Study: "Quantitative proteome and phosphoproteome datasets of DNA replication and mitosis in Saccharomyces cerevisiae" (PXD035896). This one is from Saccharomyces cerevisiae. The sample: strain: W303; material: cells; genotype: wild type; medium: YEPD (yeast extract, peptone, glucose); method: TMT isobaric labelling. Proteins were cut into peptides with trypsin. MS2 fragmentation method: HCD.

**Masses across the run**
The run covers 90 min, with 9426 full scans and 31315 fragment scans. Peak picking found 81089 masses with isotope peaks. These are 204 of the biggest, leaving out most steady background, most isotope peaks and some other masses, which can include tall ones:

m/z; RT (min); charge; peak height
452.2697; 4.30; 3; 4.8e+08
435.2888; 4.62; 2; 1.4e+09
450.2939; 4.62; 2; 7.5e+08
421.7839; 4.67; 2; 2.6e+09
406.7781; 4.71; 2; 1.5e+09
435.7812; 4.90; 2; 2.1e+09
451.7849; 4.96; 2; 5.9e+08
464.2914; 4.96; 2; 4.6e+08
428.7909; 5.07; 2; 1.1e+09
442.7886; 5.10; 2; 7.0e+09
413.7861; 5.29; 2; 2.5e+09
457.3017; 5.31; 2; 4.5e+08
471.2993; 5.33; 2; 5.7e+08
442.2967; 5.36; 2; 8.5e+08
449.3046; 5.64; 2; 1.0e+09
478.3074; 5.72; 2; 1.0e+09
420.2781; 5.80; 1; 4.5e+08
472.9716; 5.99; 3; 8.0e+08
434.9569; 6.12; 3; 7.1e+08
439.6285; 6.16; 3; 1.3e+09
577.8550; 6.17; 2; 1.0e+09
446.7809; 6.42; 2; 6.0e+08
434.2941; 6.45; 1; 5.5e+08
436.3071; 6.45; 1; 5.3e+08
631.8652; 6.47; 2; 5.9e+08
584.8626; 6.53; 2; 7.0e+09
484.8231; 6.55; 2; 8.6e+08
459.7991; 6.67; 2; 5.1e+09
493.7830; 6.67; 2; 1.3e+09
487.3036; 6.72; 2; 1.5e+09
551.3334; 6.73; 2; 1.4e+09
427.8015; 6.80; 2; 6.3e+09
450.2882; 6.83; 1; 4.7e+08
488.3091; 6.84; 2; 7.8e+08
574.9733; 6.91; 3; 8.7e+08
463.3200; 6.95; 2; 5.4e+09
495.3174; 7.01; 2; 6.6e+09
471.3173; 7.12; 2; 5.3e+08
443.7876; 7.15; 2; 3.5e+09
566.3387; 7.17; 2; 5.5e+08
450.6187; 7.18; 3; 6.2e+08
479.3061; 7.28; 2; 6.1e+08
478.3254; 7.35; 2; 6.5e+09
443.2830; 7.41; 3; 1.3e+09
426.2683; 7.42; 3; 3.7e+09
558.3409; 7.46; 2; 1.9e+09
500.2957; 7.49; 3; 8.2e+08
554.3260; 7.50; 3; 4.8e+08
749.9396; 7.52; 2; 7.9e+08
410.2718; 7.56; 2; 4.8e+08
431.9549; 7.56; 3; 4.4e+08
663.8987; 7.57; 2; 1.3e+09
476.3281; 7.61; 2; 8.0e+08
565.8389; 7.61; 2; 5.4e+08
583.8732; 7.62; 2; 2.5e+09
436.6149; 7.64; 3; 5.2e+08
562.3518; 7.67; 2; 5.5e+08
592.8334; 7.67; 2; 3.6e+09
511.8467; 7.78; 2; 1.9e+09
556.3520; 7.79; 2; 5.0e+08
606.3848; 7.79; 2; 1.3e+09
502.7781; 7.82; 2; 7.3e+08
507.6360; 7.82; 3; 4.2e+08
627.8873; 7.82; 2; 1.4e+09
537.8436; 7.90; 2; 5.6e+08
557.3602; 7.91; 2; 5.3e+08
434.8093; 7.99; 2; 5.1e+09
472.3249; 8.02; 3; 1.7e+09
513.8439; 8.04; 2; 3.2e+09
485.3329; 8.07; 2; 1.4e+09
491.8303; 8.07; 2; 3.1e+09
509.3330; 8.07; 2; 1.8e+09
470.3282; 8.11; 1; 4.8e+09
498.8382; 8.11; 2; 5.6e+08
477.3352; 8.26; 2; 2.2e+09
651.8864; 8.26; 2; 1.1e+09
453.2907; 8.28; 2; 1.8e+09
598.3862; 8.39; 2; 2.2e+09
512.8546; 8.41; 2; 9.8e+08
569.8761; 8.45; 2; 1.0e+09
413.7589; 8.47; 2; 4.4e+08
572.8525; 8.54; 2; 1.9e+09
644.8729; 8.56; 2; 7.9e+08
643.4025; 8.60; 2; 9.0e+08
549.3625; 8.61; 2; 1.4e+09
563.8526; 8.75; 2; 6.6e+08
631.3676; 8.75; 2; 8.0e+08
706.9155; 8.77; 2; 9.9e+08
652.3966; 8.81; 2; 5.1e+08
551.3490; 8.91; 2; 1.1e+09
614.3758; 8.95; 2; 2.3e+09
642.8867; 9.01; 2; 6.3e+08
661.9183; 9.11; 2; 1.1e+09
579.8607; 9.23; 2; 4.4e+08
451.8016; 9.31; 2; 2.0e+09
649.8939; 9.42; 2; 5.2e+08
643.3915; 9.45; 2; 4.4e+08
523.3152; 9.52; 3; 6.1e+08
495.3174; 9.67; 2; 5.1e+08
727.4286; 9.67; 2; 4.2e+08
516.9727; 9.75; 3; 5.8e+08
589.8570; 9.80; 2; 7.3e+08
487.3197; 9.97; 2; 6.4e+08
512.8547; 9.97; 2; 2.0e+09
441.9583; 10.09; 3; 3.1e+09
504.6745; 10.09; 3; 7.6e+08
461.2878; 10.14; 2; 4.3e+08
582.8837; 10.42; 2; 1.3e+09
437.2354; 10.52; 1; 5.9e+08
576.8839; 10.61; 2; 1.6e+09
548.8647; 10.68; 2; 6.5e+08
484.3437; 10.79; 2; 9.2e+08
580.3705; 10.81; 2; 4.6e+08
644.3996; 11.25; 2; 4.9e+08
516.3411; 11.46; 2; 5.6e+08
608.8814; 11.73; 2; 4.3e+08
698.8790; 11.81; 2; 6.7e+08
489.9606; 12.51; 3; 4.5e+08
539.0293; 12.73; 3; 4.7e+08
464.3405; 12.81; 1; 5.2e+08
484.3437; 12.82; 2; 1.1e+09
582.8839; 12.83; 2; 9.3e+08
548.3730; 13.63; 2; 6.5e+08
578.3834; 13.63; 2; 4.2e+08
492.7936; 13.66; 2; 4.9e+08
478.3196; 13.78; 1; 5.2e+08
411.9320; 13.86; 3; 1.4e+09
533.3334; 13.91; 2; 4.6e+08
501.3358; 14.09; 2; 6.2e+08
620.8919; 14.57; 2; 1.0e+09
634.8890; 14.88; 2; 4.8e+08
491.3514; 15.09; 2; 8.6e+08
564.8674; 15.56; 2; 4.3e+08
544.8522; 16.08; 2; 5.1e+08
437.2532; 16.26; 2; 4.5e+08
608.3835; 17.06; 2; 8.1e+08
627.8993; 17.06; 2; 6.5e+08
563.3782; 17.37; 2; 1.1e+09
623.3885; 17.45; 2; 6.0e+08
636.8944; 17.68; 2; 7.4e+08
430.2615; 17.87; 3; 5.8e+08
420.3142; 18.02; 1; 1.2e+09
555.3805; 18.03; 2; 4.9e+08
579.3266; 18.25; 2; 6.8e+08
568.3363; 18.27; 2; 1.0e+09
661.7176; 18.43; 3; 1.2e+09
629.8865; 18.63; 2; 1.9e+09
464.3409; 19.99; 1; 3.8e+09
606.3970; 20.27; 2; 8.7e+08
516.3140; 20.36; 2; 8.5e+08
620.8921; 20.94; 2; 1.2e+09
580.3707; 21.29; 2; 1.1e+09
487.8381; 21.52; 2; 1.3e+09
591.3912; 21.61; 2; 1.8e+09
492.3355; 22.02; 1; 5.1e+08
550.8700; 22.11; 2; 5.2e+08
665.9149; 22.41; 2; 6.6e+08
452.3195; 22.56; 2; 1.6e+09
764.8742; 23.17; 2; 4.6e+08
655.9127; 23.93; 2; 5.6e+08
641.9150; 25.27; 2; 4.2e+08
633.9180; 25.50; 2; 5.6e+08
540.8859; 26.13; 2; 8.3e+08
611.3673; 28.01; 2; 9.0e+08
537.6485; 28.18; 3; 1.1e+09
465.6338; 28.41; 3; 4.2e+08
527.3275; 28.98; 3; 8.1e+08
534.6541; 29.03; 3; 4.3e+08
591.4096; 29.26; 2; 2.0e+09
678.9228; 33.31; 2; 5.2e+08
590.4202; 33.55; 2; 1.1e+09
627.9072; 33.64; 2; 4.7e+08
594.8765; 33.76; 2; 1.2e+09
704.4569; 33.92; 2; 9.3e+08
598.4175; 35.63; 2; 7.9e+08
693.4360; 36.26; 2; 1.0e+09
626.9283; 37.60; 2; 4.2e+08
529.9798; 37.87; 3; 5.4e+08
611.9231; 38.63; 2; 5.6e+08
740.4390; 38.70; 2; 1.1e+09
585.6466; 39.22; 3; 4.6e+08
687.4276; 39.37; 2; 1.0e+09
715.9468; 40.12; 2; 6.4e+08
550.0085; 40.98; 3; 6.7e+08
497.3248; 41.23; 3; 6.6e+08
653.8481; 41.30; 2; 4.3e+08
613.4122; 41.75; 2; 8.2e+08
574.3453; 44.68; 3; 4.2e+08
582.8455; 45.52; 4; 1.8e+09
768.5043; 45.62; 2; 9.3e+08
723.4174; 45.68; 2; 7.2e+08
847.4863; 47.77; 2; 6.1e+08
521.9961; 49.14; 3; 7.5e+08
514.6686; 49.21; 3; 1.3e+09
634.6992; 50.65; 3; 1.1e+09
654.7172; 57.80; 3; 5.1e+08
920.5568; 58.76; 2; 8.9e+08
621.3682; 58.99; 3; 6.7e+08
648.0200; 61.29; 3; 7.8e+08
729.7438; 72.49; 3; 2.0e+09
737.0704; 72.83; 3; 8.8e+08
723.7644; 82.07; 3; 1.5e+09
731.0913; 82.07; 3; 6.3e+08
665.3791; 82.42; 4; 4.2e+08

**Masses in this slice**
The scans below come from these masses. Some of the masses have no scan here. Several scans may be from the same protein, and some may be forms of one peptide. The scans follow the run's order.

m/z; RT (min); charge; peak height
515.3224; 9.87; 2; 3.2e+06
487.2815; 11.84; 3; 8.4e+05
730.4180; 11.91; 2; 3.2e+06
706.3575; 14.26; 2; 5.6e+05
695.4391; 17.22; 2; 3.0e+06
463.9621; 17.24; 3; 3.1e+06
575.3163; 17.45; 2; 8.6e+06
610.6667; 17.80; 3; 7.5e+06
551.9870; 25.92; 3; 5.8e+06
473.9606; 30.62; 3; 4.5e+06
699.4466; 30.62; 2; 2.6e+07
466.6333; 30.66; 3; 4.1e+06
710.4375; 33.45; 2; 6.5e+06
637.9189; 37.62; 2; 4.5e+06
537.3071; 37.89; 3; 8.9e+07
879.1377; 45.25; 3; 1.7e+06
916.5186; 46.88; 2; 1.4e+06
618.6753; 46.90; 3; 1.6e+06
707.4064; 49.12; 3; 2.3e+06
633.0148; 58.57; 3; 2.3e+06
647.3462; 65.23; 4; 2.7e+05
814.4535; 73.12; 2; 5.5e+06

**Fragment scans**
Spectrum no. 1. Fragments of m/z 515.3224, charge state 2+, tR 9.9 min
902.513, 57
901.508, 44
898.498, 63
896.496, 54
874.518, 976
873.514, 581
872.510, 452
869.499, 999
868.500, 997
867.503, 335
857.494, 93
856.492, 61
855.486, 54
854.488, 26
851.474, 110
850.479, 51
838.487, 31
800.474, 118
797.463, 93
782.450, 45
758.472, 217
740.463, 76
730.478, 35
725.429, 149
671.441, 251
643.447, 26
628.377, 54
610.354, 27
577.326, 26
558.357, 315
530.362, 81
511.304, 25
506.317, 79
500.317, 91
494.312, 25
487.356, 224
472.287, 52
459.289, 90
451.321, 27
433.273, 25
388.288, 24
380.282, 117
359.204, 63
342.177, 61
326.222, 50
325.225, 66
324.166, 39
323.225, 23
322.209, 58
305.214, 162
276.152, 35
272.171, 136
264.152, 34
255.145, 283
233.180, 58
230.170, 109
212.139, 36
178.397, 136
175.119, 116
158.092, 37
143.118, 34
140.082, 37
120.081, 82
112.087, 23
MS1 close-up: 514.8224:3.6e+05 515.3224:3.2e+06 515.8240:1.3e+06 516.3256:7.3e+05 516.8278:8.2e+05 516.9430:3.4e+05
Interpreted peaks: 558.36 is b3; 255.15 is y2-NH3; 671.44 is b4; 758.47 is b5; 305.21 is intact tag; 272.17 is y2; 175.12 is y1; 459.29 is b2; 530.36 is a3; 506.32 is precursor-H2O 2+; 740.46 is b5-H2O; 359.20 is y3; 342.18 is y3-NH3; 628.38 is y6; 472.29 is y4; 158.09 is y1-NH3; 730.48 is a5; 643.45 is a4; 112.09 is imm. R-NH3
Best candidate: [TMTpro]-PGVLSPR
Match confidence: 99%
Protein: Holocytochrome-c synthase (CYC3, P06182)

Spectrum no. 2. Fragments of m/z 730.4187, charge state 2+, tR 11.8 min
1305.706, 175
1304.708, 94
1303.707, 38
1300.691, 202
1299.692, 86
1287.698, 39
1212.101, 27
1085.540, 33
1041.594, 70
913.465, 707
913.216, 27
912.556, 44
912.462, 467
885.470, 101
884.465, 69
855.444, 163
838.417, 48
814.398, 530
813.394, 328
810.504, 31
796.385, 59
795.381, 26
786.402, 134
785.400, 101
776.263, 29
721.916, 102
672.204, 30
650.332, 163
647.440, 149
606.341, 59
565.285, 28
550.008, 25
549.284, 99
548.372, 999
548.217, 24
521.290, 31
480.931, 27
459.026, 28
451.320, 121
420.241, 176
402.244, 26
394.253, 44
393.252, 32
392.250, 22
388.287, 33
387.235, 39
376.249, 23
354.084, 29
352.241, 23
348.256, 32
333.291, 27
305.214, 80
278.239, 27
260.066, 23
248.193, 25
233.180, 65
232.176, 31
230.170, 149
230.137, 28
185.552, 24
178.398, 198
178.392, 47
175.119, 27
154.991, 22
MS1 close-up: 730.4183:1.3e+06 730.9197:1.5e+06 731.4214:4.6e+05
Interpreted peaks: 548.37 is y2; 912.46 is b5; 813.39 is b4; 420.24 is b1; 650.33 is b3; 647.44 is y3; 451.32 is y1; 785.40 is a4; 549.28 is b2; 305.21 is intact tag; 884.47 is a5; 521.29 is a2; 810.50 is y4; 795.38 is b4-H2O; 392.25 is a1
Best candidate: [TMTpro]-DETYVPK[TMTpro]
Match confidence: 99%
Protein: Albumin (ALB, P02769, Bos taurus), a common contaminant

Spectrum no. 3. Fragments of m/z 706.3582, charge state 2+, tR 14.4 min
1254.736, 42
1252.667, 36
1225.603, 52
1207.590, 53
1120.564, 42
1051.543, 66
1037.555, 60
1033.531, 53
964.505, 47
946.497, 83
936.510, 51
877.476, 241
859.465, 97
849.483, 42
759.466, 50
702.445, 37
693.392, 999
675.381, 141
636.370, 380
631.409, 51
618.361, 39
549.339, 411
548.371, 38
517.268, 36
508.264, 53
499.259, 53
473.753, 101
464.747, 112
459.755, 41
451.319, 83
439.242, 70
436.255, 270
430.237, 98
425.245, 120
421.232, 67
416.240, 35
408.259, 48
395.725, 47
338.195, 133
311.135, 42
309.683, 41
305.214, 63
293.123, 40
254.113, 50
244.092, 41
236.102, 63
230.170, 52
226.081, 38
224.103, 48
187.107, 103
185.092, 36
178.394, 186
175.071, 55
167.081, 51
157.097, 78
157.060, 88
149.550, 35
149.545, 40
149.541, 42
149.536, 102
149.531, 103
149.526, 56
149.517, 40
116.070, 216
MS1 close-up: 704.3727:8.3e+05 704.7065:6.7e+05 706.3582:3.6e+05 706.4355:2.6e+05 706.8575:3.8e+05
Interpreted peaks: 693.39 is b4; 549.34 is b2; 636.37 is b3; 436.26 is b1; 877.48 is b6; 116.07 is y1; 675.38 is b4-H2O; 187.11 is y2; 859.47 is b6-H2O; 157.06 is internal-SS-H2O; 946.50 is b7-H2O; 157.10 is internal-PS-CO; 1051.54 is b8; 305.21 is intact tag; 175.07 is internal-SS; 1207.59 is b10-H2O; 1033.53 is b8-H2O; 1225.60 is b10; 167.08 is internal-PS-H2O; 936.51 is a7; 408.26 is a1; 964.51 is b7; 849.48 is a6; 1120.56 is b9-H2O; 618.36 is b3-H2O; 185.09 is internal-PS
Best candidate: [TMTpro]-MISGPSSSSSAP
Match confidence: 99%
Protein: Holocytochrome-c synthase (CYC3, P06182)

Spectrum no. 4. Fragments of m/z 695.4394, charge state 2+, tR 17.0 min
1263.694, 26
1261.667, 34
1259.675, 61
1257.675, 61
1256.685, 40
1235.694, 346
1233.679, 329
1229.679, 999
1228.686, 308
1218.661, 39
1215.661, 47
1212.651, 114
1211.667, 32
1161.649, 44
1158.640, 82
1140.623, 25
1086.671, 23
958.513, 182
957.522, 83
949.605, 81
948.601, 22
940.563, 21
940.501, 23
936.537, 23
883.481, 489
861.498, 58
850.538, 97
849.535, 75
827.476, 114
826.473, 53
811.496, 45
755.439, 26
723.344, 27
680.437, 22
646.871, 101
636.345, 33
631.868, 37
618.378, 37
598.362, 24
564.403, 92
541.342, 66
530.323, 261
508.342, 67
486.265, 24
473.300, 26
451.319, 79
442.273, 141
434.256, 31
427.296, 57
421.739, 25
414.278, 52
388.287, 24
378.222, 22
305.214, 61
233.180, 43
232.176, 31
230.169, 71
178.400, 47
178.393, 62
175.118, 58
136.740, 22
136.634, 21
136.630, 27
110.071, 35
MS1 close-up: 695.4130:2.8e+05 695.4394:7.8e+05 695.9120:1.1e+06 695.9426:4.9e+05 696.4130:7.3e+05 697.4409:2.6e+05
Interpreted peaks: 442.27 is b1; 564.40 is y2; 451.32 is y1; 849.54 is y5; 541.34 is b2; 305.21 is intact tag; 826.47 is b5; 414.28 is a1; 110.07 is imm. H; 598.36 is b3; 948.60 is y6
Best candidate: [TMTpro]-HVGLDIK[TMTpro]
Match confidence: 90%
Protein: Isocitrate dehydrogenase [NAD] subunit 1, mitochondrial (IDH1, P28834)

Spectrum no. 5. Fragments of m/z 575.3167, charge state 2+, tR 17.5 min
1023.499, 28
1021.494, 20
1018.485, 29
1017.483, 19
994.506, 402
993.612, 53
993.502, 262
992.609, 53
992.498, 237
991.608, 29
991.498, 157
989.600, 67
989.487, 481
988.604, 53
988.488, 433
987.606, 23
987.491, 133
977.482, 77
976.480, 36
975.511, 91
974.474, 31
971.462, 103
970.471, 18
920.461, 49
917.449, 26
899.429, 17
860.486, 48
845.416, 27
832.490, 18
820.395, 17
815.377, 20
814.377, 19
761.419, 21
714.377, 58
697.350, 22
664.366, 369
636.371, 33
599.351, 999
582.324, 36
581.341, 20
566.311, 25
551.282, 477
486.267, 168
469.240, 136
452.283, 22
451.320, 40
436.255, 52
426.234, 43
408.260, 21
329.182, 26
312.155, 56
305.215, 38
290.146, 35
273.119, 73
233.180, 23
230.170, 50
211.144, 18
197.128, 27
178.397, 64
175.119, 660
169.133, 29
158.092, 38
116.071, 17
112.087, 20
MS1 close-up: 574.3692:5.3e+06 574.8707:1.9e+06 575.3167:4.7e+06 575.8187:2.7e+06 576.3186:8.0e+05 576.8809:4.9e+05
Interpreted peaks: 599.35 is y5; 175.12 is y1; 551.28 is b2; 664.37 is b3; 486.27 is y4; 469.24 is y4-NH3; 975.51 is b6; 273.12 is y2-NH3; 714.38 is y6; 312.16 is internal-PVD; 436.26 is b1; 860.49 is b5; 158.09 is y1-NH3; 305.22 is intact tag; 582.32 is y5-NH3; 290.15 is y2; 636.37 is a3; 169.13 is internal-PV-CO; 197.13 is internal-PV; 566.31 is precursor-H2O 2+; 697.35 is y6-NH3; 408.26 is a1; 761.42 is b4; 581.34 is y5-H2O; 112.09 is imm. R-NH3; 211.14 is internal-LP; 832.49 is a5
Best candidate: [TMTpro]-MDLPVDR
Match confidence: 99%
Protein: Holocytochrome-c synthase (CYC3, P06182)

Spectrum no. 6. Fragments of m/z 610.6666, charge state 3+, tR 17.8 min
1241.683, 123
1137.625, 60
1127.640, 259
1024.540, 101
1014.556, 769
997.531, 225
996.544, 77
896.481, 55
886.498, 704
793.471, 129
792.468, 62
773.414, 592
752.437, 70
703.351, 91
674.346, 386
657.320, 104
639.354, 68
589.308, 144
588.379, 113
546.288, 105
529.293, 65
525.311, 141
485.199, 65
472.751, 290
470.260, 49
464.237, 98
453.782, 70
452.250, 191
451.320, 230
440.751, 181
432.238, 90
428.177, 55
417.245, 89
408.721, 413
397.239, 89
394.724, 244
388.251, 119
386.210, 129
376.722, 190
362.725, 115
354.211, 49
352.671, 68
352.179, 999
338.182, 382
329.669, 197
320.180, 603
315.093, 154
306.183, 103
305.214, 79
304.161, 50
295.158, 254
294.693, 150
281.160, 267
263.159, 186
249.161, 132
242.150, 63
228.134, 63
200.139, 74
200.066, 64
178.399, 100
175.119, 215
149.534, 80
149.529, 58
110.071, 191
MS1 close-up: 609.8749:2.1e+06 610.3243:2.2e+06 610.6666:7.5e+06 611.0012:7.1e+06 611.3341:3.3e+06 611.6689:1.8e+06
Interpreted peaks: 352.18 is b3 2+; 1014.56 is y8; 886.50 is y7; 773.41 is y6; 408.72 is b4 2+; 674.35 is y5; 472.75 is b5 2+; 1127.64 is y9; 295.16 is b2 2+; 997.53 is y8-NH3; 175.12 is y1; 110.07 is imm. H; 452.25 is b1; 589.31 is b2; 525.31 is b2-CH4SO; 1241.68 is y10; 546.29 is y4; 657.32 is y5-NH3; 464.24 is b5-NH3 2+; 703.35 is b3; 417.25 is y3; 305.21 is intact tag; 996.54 is y8-H2O; 200.14 is internal-NI-CO; 752.44 is b4-CH4SO; 639.35 is b3-CH4SO; 529.29 is b6 2+; 242.15 is internal-IQ; 228.13 is internal-NI; 304.16 is y2; 470.26 is internal-LVQE
Best candidate: [TMTpro]-M[Oxidation]HNIQLVQEIER
Match confidence: 99%
Protein: GTP cyclohydrolase 1 (FOL2, P51601)

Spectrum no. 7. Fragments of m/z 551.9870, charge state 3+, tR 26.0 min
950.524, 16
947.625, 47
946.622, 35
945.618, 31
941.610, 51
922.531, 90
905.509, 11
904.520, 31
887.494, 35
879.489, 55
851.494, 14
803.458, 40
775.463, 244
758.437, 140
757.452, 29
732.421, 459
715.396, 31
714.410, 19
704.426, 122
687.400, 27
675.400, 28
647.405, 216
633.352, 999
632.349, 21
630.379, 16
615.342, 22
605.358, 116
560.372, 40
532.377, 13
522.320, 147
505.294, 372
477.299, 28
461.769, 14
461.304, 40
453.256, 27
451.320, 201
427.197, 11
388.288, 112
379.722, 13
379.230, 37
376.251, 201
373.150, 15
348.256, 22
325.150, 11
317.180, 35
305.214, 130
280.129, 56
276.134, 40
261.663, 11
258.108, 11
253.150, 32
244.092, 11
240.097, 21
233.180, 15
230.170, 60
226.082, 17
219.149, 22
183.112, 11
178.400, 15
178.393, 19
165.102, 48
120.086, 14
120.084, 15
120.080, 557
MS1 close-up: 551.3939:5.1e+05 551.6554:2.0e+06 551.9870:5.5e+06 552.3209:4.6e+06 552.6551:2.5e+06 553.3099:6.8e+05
Interpreted peaks: none made
Best candidate: not identified

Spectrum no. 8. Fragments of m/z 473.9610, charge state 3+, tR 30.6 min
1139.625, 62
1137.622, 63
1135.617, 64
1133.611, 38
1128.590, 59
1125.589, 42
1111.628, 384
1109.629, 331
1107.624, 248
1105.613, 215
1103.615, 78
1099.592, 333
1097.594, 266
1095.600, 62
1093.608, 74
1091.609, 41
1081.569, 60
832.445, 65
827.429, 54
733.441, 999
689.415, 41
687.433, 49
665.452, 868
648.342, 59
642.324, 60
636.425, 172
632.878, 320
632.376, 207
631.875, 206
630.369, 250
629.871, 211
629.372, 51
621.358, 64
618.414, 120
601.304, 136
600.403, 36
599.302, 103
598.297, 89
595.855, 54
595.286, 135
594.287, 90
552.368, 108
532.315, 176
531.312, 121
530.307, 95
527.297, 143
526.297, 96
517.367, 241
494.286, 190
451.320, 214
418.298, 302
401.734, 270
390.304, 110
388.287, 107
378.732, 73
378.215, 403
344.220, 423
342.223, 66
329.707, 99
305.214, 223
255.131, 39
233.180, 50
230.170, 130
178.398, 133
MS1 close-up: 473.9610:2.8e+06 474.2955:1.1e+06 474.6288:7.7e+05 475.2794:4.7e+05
Interpreted peaks: none made
Best candidate: unassigned

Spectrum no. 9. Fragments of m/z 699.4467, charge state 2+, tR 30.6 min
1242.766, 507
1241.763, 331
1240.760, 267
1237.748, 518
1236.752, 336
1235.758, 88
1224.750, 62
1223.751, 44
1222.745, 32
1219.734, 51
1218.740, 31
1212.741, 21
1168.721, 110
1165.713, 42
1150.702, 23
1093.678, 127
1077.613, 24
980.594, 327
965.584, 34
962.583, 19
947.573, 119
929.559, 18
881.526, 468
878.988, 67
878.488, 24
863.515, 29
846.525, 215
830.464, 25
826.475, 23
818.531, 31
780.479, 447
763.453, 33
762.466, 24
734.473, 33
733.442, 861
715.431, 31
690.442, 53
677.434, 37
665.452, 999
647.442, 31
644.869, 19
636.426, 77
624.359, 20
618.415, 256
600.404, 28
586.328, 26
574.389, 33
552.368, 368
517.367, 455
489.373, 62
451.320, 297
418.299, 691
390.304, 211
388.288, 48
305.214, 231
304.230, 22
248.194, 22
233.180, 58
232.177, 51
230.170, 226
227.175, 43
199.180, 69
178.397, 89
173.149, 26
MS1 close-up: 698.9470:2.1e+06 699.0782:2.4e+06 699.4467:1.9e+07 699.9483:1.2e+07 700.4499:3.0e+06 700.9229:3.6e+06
Interpreted peaks: 665.45 is y3; 733.44 is b4; 418.30 is b1; 881.53 is y5; 517.37 is b2; 780.48 is y4; 552.37 is y2; 980.59 is y6; 451.32 is y1; 618.42 is b3; 305.21 is intact tag; 846.53 is b5; 390.30 is a1; 947.57 is b6; 489.37 is a2; 690.44 is precursor-H2O 2+; 763.45 is y4-NH3; 715.43 is b4-H2O; 818.53 is a5; 647.44 is y3-H2O; 863.52 is y5-H2O; 600.40 is b3-H2O; 762.47 is y4-H2O; 962.58 is y6-H2O; 929.56 is b6-H2O
Best candidate: [TMTpro]-LVTDLTK[TMTpro]
Match confidence: 99%
Protein: Albumin (ALB, P02769, Bos taurus), a common contaminant

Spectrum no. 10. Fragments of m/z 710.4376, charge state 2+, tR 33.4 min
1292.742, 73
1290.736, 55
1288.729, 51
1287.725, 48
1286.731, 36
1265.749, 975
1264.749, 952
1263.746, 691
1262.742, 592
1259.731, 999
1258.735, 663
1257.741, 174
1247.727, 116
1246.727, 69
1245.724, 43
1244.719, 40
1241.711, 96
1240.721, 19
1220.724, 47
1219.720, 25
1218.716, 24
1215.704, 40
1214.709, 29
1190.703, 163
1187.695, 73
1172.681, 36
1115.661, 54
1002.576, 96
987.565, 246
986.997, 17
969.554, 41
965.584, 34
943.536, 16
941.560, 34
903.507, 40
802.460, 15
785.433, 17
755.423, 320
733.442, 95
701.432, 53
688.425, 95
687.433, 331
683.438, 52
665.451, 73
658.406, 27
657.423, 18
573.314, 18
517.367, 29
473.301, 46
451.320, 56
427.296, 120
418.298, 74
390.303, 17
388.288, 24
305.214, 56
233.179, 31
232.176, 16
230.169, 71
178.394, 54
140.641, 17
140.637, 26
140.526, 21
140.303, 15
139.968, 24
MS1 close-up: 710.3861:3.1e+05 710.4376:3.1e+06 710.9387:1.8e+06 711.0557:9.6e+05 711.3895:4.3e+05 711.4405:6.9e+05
Interpreted peaks: 755.42 is b4; 1002.58 is y6; 418.30 is b1; 665.45 is y3; 305.21 is intact tag; 451.32 is y1; 701.43 is precursor-H2O 2+; 969.55 is b6; 903.51 is y5; 941.56 is a6; 517.37 is b2; 785.43 is y4-NH3; 390.30 is a1; 802.46 is y4
Best candidate: [TMTpro]-LVTDLTK[TMTpro] with a sodium ion in place of a proton (+21.982 Da); the site is not settled
Match confidence: 40%
Other contenders: none of these - 60%
Protein: Albumin (ALB, P02769, Bos taurus), a common contaminant, if the peptide is right

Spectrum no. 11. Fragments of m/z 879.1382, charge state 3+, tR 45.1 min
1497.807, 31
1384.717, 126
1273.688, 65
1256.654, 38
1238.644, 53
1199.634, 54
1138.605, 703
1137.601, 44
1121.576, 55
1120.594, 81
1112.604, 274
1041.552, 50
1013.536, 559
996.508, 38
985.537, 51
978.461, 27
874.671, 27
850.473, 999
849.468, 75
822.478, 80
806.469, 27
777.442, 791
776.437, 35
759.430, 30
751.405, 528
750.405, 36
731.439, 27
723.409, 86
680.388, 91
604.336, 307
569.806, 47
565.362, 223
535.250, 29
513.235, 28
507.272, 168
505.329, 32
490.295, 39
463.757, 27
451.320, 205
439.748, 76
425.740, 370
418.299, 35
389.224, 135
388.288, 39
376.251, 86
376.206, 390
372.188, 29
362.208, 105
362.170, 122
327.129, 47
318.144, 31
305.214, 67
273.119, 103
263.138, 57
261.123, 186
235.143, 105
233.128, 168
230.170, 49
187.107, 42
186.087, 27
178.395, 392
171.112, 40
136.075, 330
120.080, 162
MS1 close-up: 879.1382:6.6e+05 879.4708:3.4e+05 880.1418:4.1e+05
Interpreted peaks: 850.47 is b5; 777.44 is y4; 1138.61 is y7; 1013.54 is b6; 751.41 is b4; 136.08 is imm. Y; 604.34 is b3; 1112.60 is b7; 565.36 is y2; 451.32 is y1; 261.12 is internal-PY; 233.13 is internal-PY-CO; 120.08 is imm. F; 389.22 is y4 2+; 1384.72 is b10; 362.17 is internal-PYT; 235.14 is internal-VY-CO; 362.21 is internal-VYV; 273.12 is internal-SGQ; 680.39 is y3; 376.25 is b1; 723.41 is a4; 1120.59 is y7-H2O; 822.48 is a5; 439.75 is y5 2+; 305.21 is intact tag; 263.14 is internal-VY; 1121.58 is y7-NH3; 1199.63 is b8; 1238.64 is b9-H2O; 985.54 is a6; 1041.55 is y6; 327.13 is internal-PDN; 569.81 is y7 2+; 187.11 is internal-VS; 490.30 is b2; 996.51 is b6-NH3; 1256.65 is b9; 1497.81 is b11; 759.43 is y4-H2O; 372.19 is internal-VSGQ; 186.09 is internal-GQ
Best candidate: [TMTpro]-ANNFVYVSGQIPYTPDNK[TMTpro]
Match confidence: 99%
Protein: Protein MMF1, mitochondrial (MMF1, P40185)

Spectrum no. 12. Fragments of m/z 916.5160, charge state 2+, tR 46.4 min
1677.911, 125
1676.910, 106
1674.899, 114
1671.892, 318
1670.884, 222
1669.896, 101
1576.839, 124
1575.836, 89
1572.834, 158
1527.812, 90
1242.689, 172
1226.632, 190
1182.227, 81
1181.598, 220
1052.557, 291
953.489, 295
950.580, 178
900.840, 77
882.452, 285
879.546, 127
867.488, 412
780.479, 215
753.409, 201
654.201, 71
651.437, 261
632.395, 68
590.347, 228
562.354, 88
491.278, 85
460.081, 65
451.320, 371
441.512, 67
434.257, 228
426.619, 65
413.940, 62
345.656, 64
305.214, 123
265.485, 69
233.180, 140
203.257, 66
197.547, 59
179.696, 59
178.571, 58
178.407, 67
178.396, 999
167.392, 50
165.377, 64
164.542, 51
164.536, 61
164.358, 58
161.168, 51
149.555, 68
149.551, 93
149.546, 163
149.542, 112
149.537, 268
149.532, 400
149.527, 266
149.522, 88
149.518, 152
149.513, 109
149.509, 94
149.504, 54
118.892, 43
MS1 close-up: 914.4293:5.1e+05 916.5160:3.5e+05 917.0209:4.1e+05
Interpreted peaks: 451.32 is y1; 953.49 is b6; 1052.56 is b7; 882.45 is b5; 651.44 is y3; 434.26 is b1; 590.35 is b3; 1181.60 is b8; 780.48 is y4; 753.41 is b4; 950.58 is y6; 1242.69 is y8; 879.55 is y5; 305.21 is intact tag; 562.35 is a3; 491.28 is b2
Best candidate: [TMTpro]-EGVYEAVESLK[TMTpro]
Match confidence: 99%
Protein: Isocitrate dehydrogenase [NAD] subunit 1, mitochondrial (IDH1, P28834)

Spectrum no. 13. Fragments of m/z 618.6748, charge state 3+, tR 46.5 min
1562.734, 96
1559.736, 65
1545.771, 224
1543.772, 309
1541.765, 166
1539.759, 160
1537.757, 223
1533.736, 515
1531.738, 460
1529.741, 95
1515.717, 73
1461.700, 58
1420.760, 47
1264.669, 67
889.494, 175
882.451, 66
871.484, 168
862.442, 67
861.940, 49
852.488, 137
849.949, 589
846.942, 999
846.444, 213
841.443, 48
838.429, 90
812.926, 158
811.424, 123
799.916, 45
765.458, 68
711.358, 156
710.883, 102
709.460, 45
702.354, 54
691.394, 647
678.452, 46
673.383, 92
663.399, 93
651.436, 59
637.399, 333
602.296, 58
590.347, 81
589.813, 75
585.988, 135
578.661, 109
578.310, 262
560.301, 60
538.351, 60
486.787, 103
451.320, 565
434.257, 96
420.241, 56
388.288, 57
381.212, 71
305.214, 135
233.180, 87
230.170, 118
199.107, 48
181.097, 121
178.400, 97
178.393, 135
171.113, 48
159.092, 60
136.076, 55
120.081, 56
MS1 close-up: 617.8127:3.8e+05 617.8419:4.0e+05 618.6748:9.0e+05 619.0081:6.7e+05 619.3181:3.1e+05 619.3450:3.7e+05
Interpreted peaks: 451.32 is y1; 305.21 is intact tag; 486.79 is y6 2+; 710.88 is y10 2+; 434.26 is b1; 590.35 is b3; 1264.67 is y8; 882.45 is b5; 651.44 is y3; 136.08 is imm. Y; 1420.76 is y10
Best candidate: [TMTpro]-EGVYEAVESLK[TMTpro] + a sodium ion in place of a proton (+21.982 Da) (site open)
Match confidence: 25%
Other contenders: none of these - 75%
Protein: Isocitrate dehydrogenase [NAD] subunit 1, mitochondrial (IDH1, P28834), if the peptide is right

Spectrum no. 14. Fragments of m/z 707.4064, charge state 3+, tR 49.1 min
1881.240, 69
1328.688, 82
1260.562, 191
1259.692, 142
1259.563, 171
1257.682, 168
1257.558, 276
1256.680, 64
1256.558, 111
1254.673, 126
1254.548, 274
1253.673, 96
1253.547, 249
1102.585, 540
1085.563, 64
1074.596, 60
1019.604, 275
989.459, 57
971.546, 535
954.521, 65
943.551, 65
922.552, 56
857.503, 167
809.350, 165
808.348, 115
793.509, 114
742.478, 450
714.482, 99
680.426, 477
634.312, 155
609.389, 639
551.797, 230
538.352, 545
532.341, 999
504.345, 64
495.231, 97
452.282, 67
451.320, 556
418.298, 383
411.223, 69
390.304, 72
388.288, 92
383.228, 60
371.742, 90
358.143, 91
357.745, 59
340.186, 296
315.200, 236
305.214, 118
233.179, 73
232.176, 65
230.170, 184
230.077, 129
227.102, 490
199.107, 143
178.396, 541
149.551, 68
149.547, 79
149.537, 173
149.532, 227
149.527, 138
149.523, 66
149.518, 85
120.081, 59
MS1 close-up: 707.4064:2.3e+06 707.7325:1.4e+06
Interpreted peaks: 532.34 is b2; 609.39 is y3; 451.32 is y1; 538.35 is y2; 680.43 is y4; 742.48 is b4; 418.30 is b1; 340.19 is internal-PEL; 1019.60 is y7; 305.21 is intact tag; 793.51 is y5; 714.48 is a4; 358.14 is internal-MPE; 390.30 is a1; 411.22 is internal-PELA; 504.35 is a2; 922.55 is y6
Best candidate: [TMTpro]-INPLNNMPELAASK[TMTpro]
Match confidence: 99%
Protein: Holocytochrome-c synthase (CYC3, P06182)

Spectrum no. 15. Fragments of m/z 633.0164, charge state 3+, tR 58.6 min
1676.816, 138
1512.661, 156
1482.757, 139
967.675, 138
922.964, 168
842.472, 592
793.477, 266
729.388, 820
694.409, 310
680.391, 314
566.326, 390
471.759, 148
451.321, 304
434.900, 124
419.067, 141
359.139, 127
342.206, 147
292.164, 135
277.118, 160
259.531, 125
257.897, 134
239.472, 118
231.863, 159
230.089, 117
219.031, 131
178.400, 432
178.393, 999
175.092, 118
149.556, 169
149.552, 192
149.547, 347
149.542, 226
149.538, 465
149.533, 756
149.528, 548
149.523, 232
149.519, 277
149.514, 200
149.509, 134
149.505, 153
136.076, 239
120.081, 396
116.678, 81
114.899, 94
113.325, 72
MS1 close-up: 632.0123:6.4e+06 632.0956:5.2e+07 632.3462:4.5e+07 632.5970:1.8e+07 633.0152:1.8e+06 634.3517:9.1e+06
Interpreted peaks: none made
Best candidate: none found

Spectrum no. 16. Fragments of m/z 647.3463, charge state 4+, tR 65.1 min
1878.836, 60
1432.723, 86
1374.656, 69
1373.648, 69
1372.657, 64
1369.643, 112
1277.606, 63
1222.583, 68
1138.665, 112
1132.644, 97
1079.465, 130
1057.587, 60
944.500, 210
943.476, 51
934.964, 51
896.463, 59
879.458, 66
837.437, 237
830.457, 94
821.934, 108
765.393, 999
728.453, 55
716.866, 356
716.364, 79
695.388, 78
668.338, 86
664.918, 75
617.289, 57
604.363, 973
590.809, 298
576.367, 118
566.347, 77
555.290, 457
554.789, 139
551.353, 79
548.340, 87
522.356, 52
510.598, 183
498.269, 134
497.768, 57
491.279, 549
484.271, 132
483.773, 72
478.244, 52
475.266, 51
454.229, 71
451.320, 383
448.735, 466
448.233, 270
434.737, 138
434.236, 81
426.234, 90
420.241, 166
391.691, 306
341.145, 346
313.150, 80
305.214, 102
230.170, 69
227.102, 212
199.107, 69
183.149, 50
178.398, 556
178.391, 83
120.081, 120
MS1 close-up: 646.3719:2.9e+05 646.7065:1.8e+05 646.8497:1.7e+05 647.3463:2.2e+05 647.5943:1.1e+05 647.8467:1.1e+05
Interpreted peaks: 765.39 is y11 2+; 604.36 is b3; 491.28 is b2; 448.74 is y5-NH3 2+; 451.32 is y1; 716.87 is y10 2+; 341.15 is internal-PEN; 227.10 is internal-PE; 944.50 is b6; 420.24 is b1; 120.08 is imm. F; 576.37 is a3; 821.93 is y12 2+; 305.21 is intact tag; 830.46 is b5; 548.34 is y2-H2O; 1432.72 is y10; 668.34 is y9 2+; 695.39 is y3; 566.35 is y2; 454.23 is internal-IPEN; 199.11 is internal-PE-CO; 1222.58 is y8; 1057.59 is b7; 896.46 is y5-NH3; 617.29 is internal-PPLTAD[Cation:Na]; 943.48 is y14 2+; 934.96 is y14-NH3 2+
Best candidate: [TMTpro]-DAIPENLPPLTADFAEDK[TMTpro] + a sodium ion in place of a proton (+21.982 Da) (site open)
Match confidence: 90%
Protein: Albumin (ALB, P02769, Bos taurus), a common contaminant

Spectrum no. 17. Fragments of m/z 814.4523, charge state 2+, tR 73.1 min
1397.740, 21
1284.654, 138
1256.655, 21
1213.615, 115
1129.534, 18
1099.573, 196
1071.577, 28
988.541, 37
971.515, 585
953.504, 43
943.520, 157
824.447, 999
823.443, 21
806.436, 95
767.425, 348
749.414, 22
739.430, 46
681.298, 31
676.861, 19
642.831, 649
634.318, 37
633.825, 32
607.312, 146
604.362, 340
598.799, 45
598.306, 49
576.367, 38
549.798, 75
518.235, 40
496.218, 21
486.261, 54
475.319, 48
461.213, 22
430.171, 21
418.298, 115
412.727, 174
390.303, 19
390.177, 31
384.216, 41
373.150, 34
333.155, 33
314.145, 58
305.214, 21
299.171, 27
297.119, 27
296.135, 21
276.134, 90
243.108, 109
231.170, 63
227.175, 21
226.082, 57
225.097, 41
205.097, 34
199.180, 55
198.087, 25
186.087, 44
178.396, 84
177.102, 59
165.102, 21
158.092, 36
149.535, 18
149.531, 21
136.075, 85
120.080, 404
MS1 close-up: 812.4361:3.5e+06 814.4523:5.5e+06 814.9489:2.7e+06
Interpreted peaks: 824.45 is b5; 971.52 is b6; 120.08 is imm. F; 767.43 is b4; 604.36 is b3; 1099.57 is b7; 943.52 is a6; 1284.65 is b9; 1213.62 is b8; 418.30 is b1; 243.11 is internal-QN; 806.44 is b5-H2O; 276.13 is internal-FQ; 136.08 is imm. Y; 231.17 is y2; 177.10 is internal-GF-CO; 314.15 is internal-QNA; 199.18 is internal-LI-CO; 475.32 is b2; 739.43 is a4; 186.09 is internal-NA; 953.50 is b6-H2O; 576.37 is a3; 158.09 is internal-NA-CO; 205.10 is internal-GF; 333.16 is internal-GFQ; 390.18 is internal-FQN; 1071.58 is a7; 299.17 is internal-NAL; 461.21 is internal-FQNA; 749.41 is b4-H2O; 1397.74 is b10; 305.21 is intact tag; 227.18 is internal-LI; 1256.66 is a9; 496.22 is internal-YGFQ; 390.30 is a1
Best candidate: [TMTpro]-LGEYGFQNALIV
Match confidence: 99%
Protein: Albumin (ALB, P02769, Bos taurus), a common contaminant

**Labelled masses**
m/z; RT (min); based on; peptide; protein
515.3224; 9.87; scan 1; [TMTpro]-PGVLSPR; CYC3
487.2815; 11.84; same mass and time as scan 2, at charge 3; [TMTpro]-DETYVPK[TMTpro]; ALB of Bos taurus, a contaminant
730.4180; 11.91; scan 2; [TMTpro]-DETYVPK[TMTpro]; ALB of Bos taurus, a contaminant
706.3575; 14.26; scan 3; [TMTpro]-MISGPSSSSSAP; CYC3
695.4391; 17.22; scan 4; [TMTpro]-HVGLDIK[TMTpro]; IDH1
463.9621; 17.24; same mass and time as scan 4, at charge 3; [TMTpro]-HVGLDIK[TMTpro]; IDH1
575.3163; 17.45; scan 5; [TMTpro]-MDLPVDR; CYC3
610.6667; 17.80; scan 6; [TMTpro]-M[Oxidation]HNIQLVQEIER; FOL2
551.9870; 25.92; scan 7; unassigned; -
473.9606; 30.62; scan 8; unassigned; -
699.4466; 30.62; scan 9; [TMTpro]-LVTDLTK[TMTpro]; ALB of Bos taurus, a contaminant
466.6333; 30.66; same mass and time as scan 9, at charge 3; [TMTpro]-LVTDLTK[TMTpro]; ALB of Bos taurus, a contaminant
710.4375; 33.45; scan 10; [TMTpro]-LVTDLTK[TMTpro], carrying a sodium ion in place of a proton (+21.982 Da) at an undetermined site (only a guess); ALB of Bos taurus, a contaminant, if the peptide is right
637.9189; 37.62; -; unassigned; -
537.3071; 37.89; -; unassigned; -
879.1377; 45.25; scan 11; [TMTpro]-ANNFVYVSGQIPYTPDNK[TMTpro]; MMF1
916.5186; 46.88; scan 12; [TMTpro]-EGVYEAVESLK[TMTpro]; IDH1
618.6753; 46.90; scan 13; [TMTpro]-EGVYEAVESLK[TMTpro] and a sodium ion in place of a proton (+21.982 Da), position not fixed by the fragments (only a guess); IDH1, if the peptide is right
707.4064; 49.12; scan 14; [TMTpro]-INPLNNMPELAASK[TMTpro]; CYC3
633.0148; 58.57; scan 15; unassigned; -
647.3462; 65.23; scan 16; [TMTpro]-DAIPENLPPLTADFAEDK[TMTpro] with a sodium ion in place of a proton (+21.982 Da) (unlocalised); ALB of Bos taurus, a contaminant
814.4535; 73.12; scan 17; [TMTpro]-LGEYGFQNALIV; ALB of Bos taurus, a contaminant

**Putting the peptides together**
- Scans 1, 3, 5 and 14: 4 peptides of Holocytochrome-c synthase (CYC3, P06182). These scans cover residues 52-65, 71-77, 163-169 and 258-269 of its 269 residues.
- Scans 2, 9, 16 and 17: 4 peptides of Albumin (ALB, P02769, Bos taurus), a common contaminant. These scans cover residues 257-263, 319-336, 421-432 and 517-523 of its 607 residues. Scan 10 may belong here too.
- Scans 4 and 12: 2 peptides of Isocitrate dehydrogenase [NAD] subunit 1, mitochondrial (IDH1, P28834). These scans cover residues 72-82 and 286-292 of its 360 residues. Scan 13 may belong here too.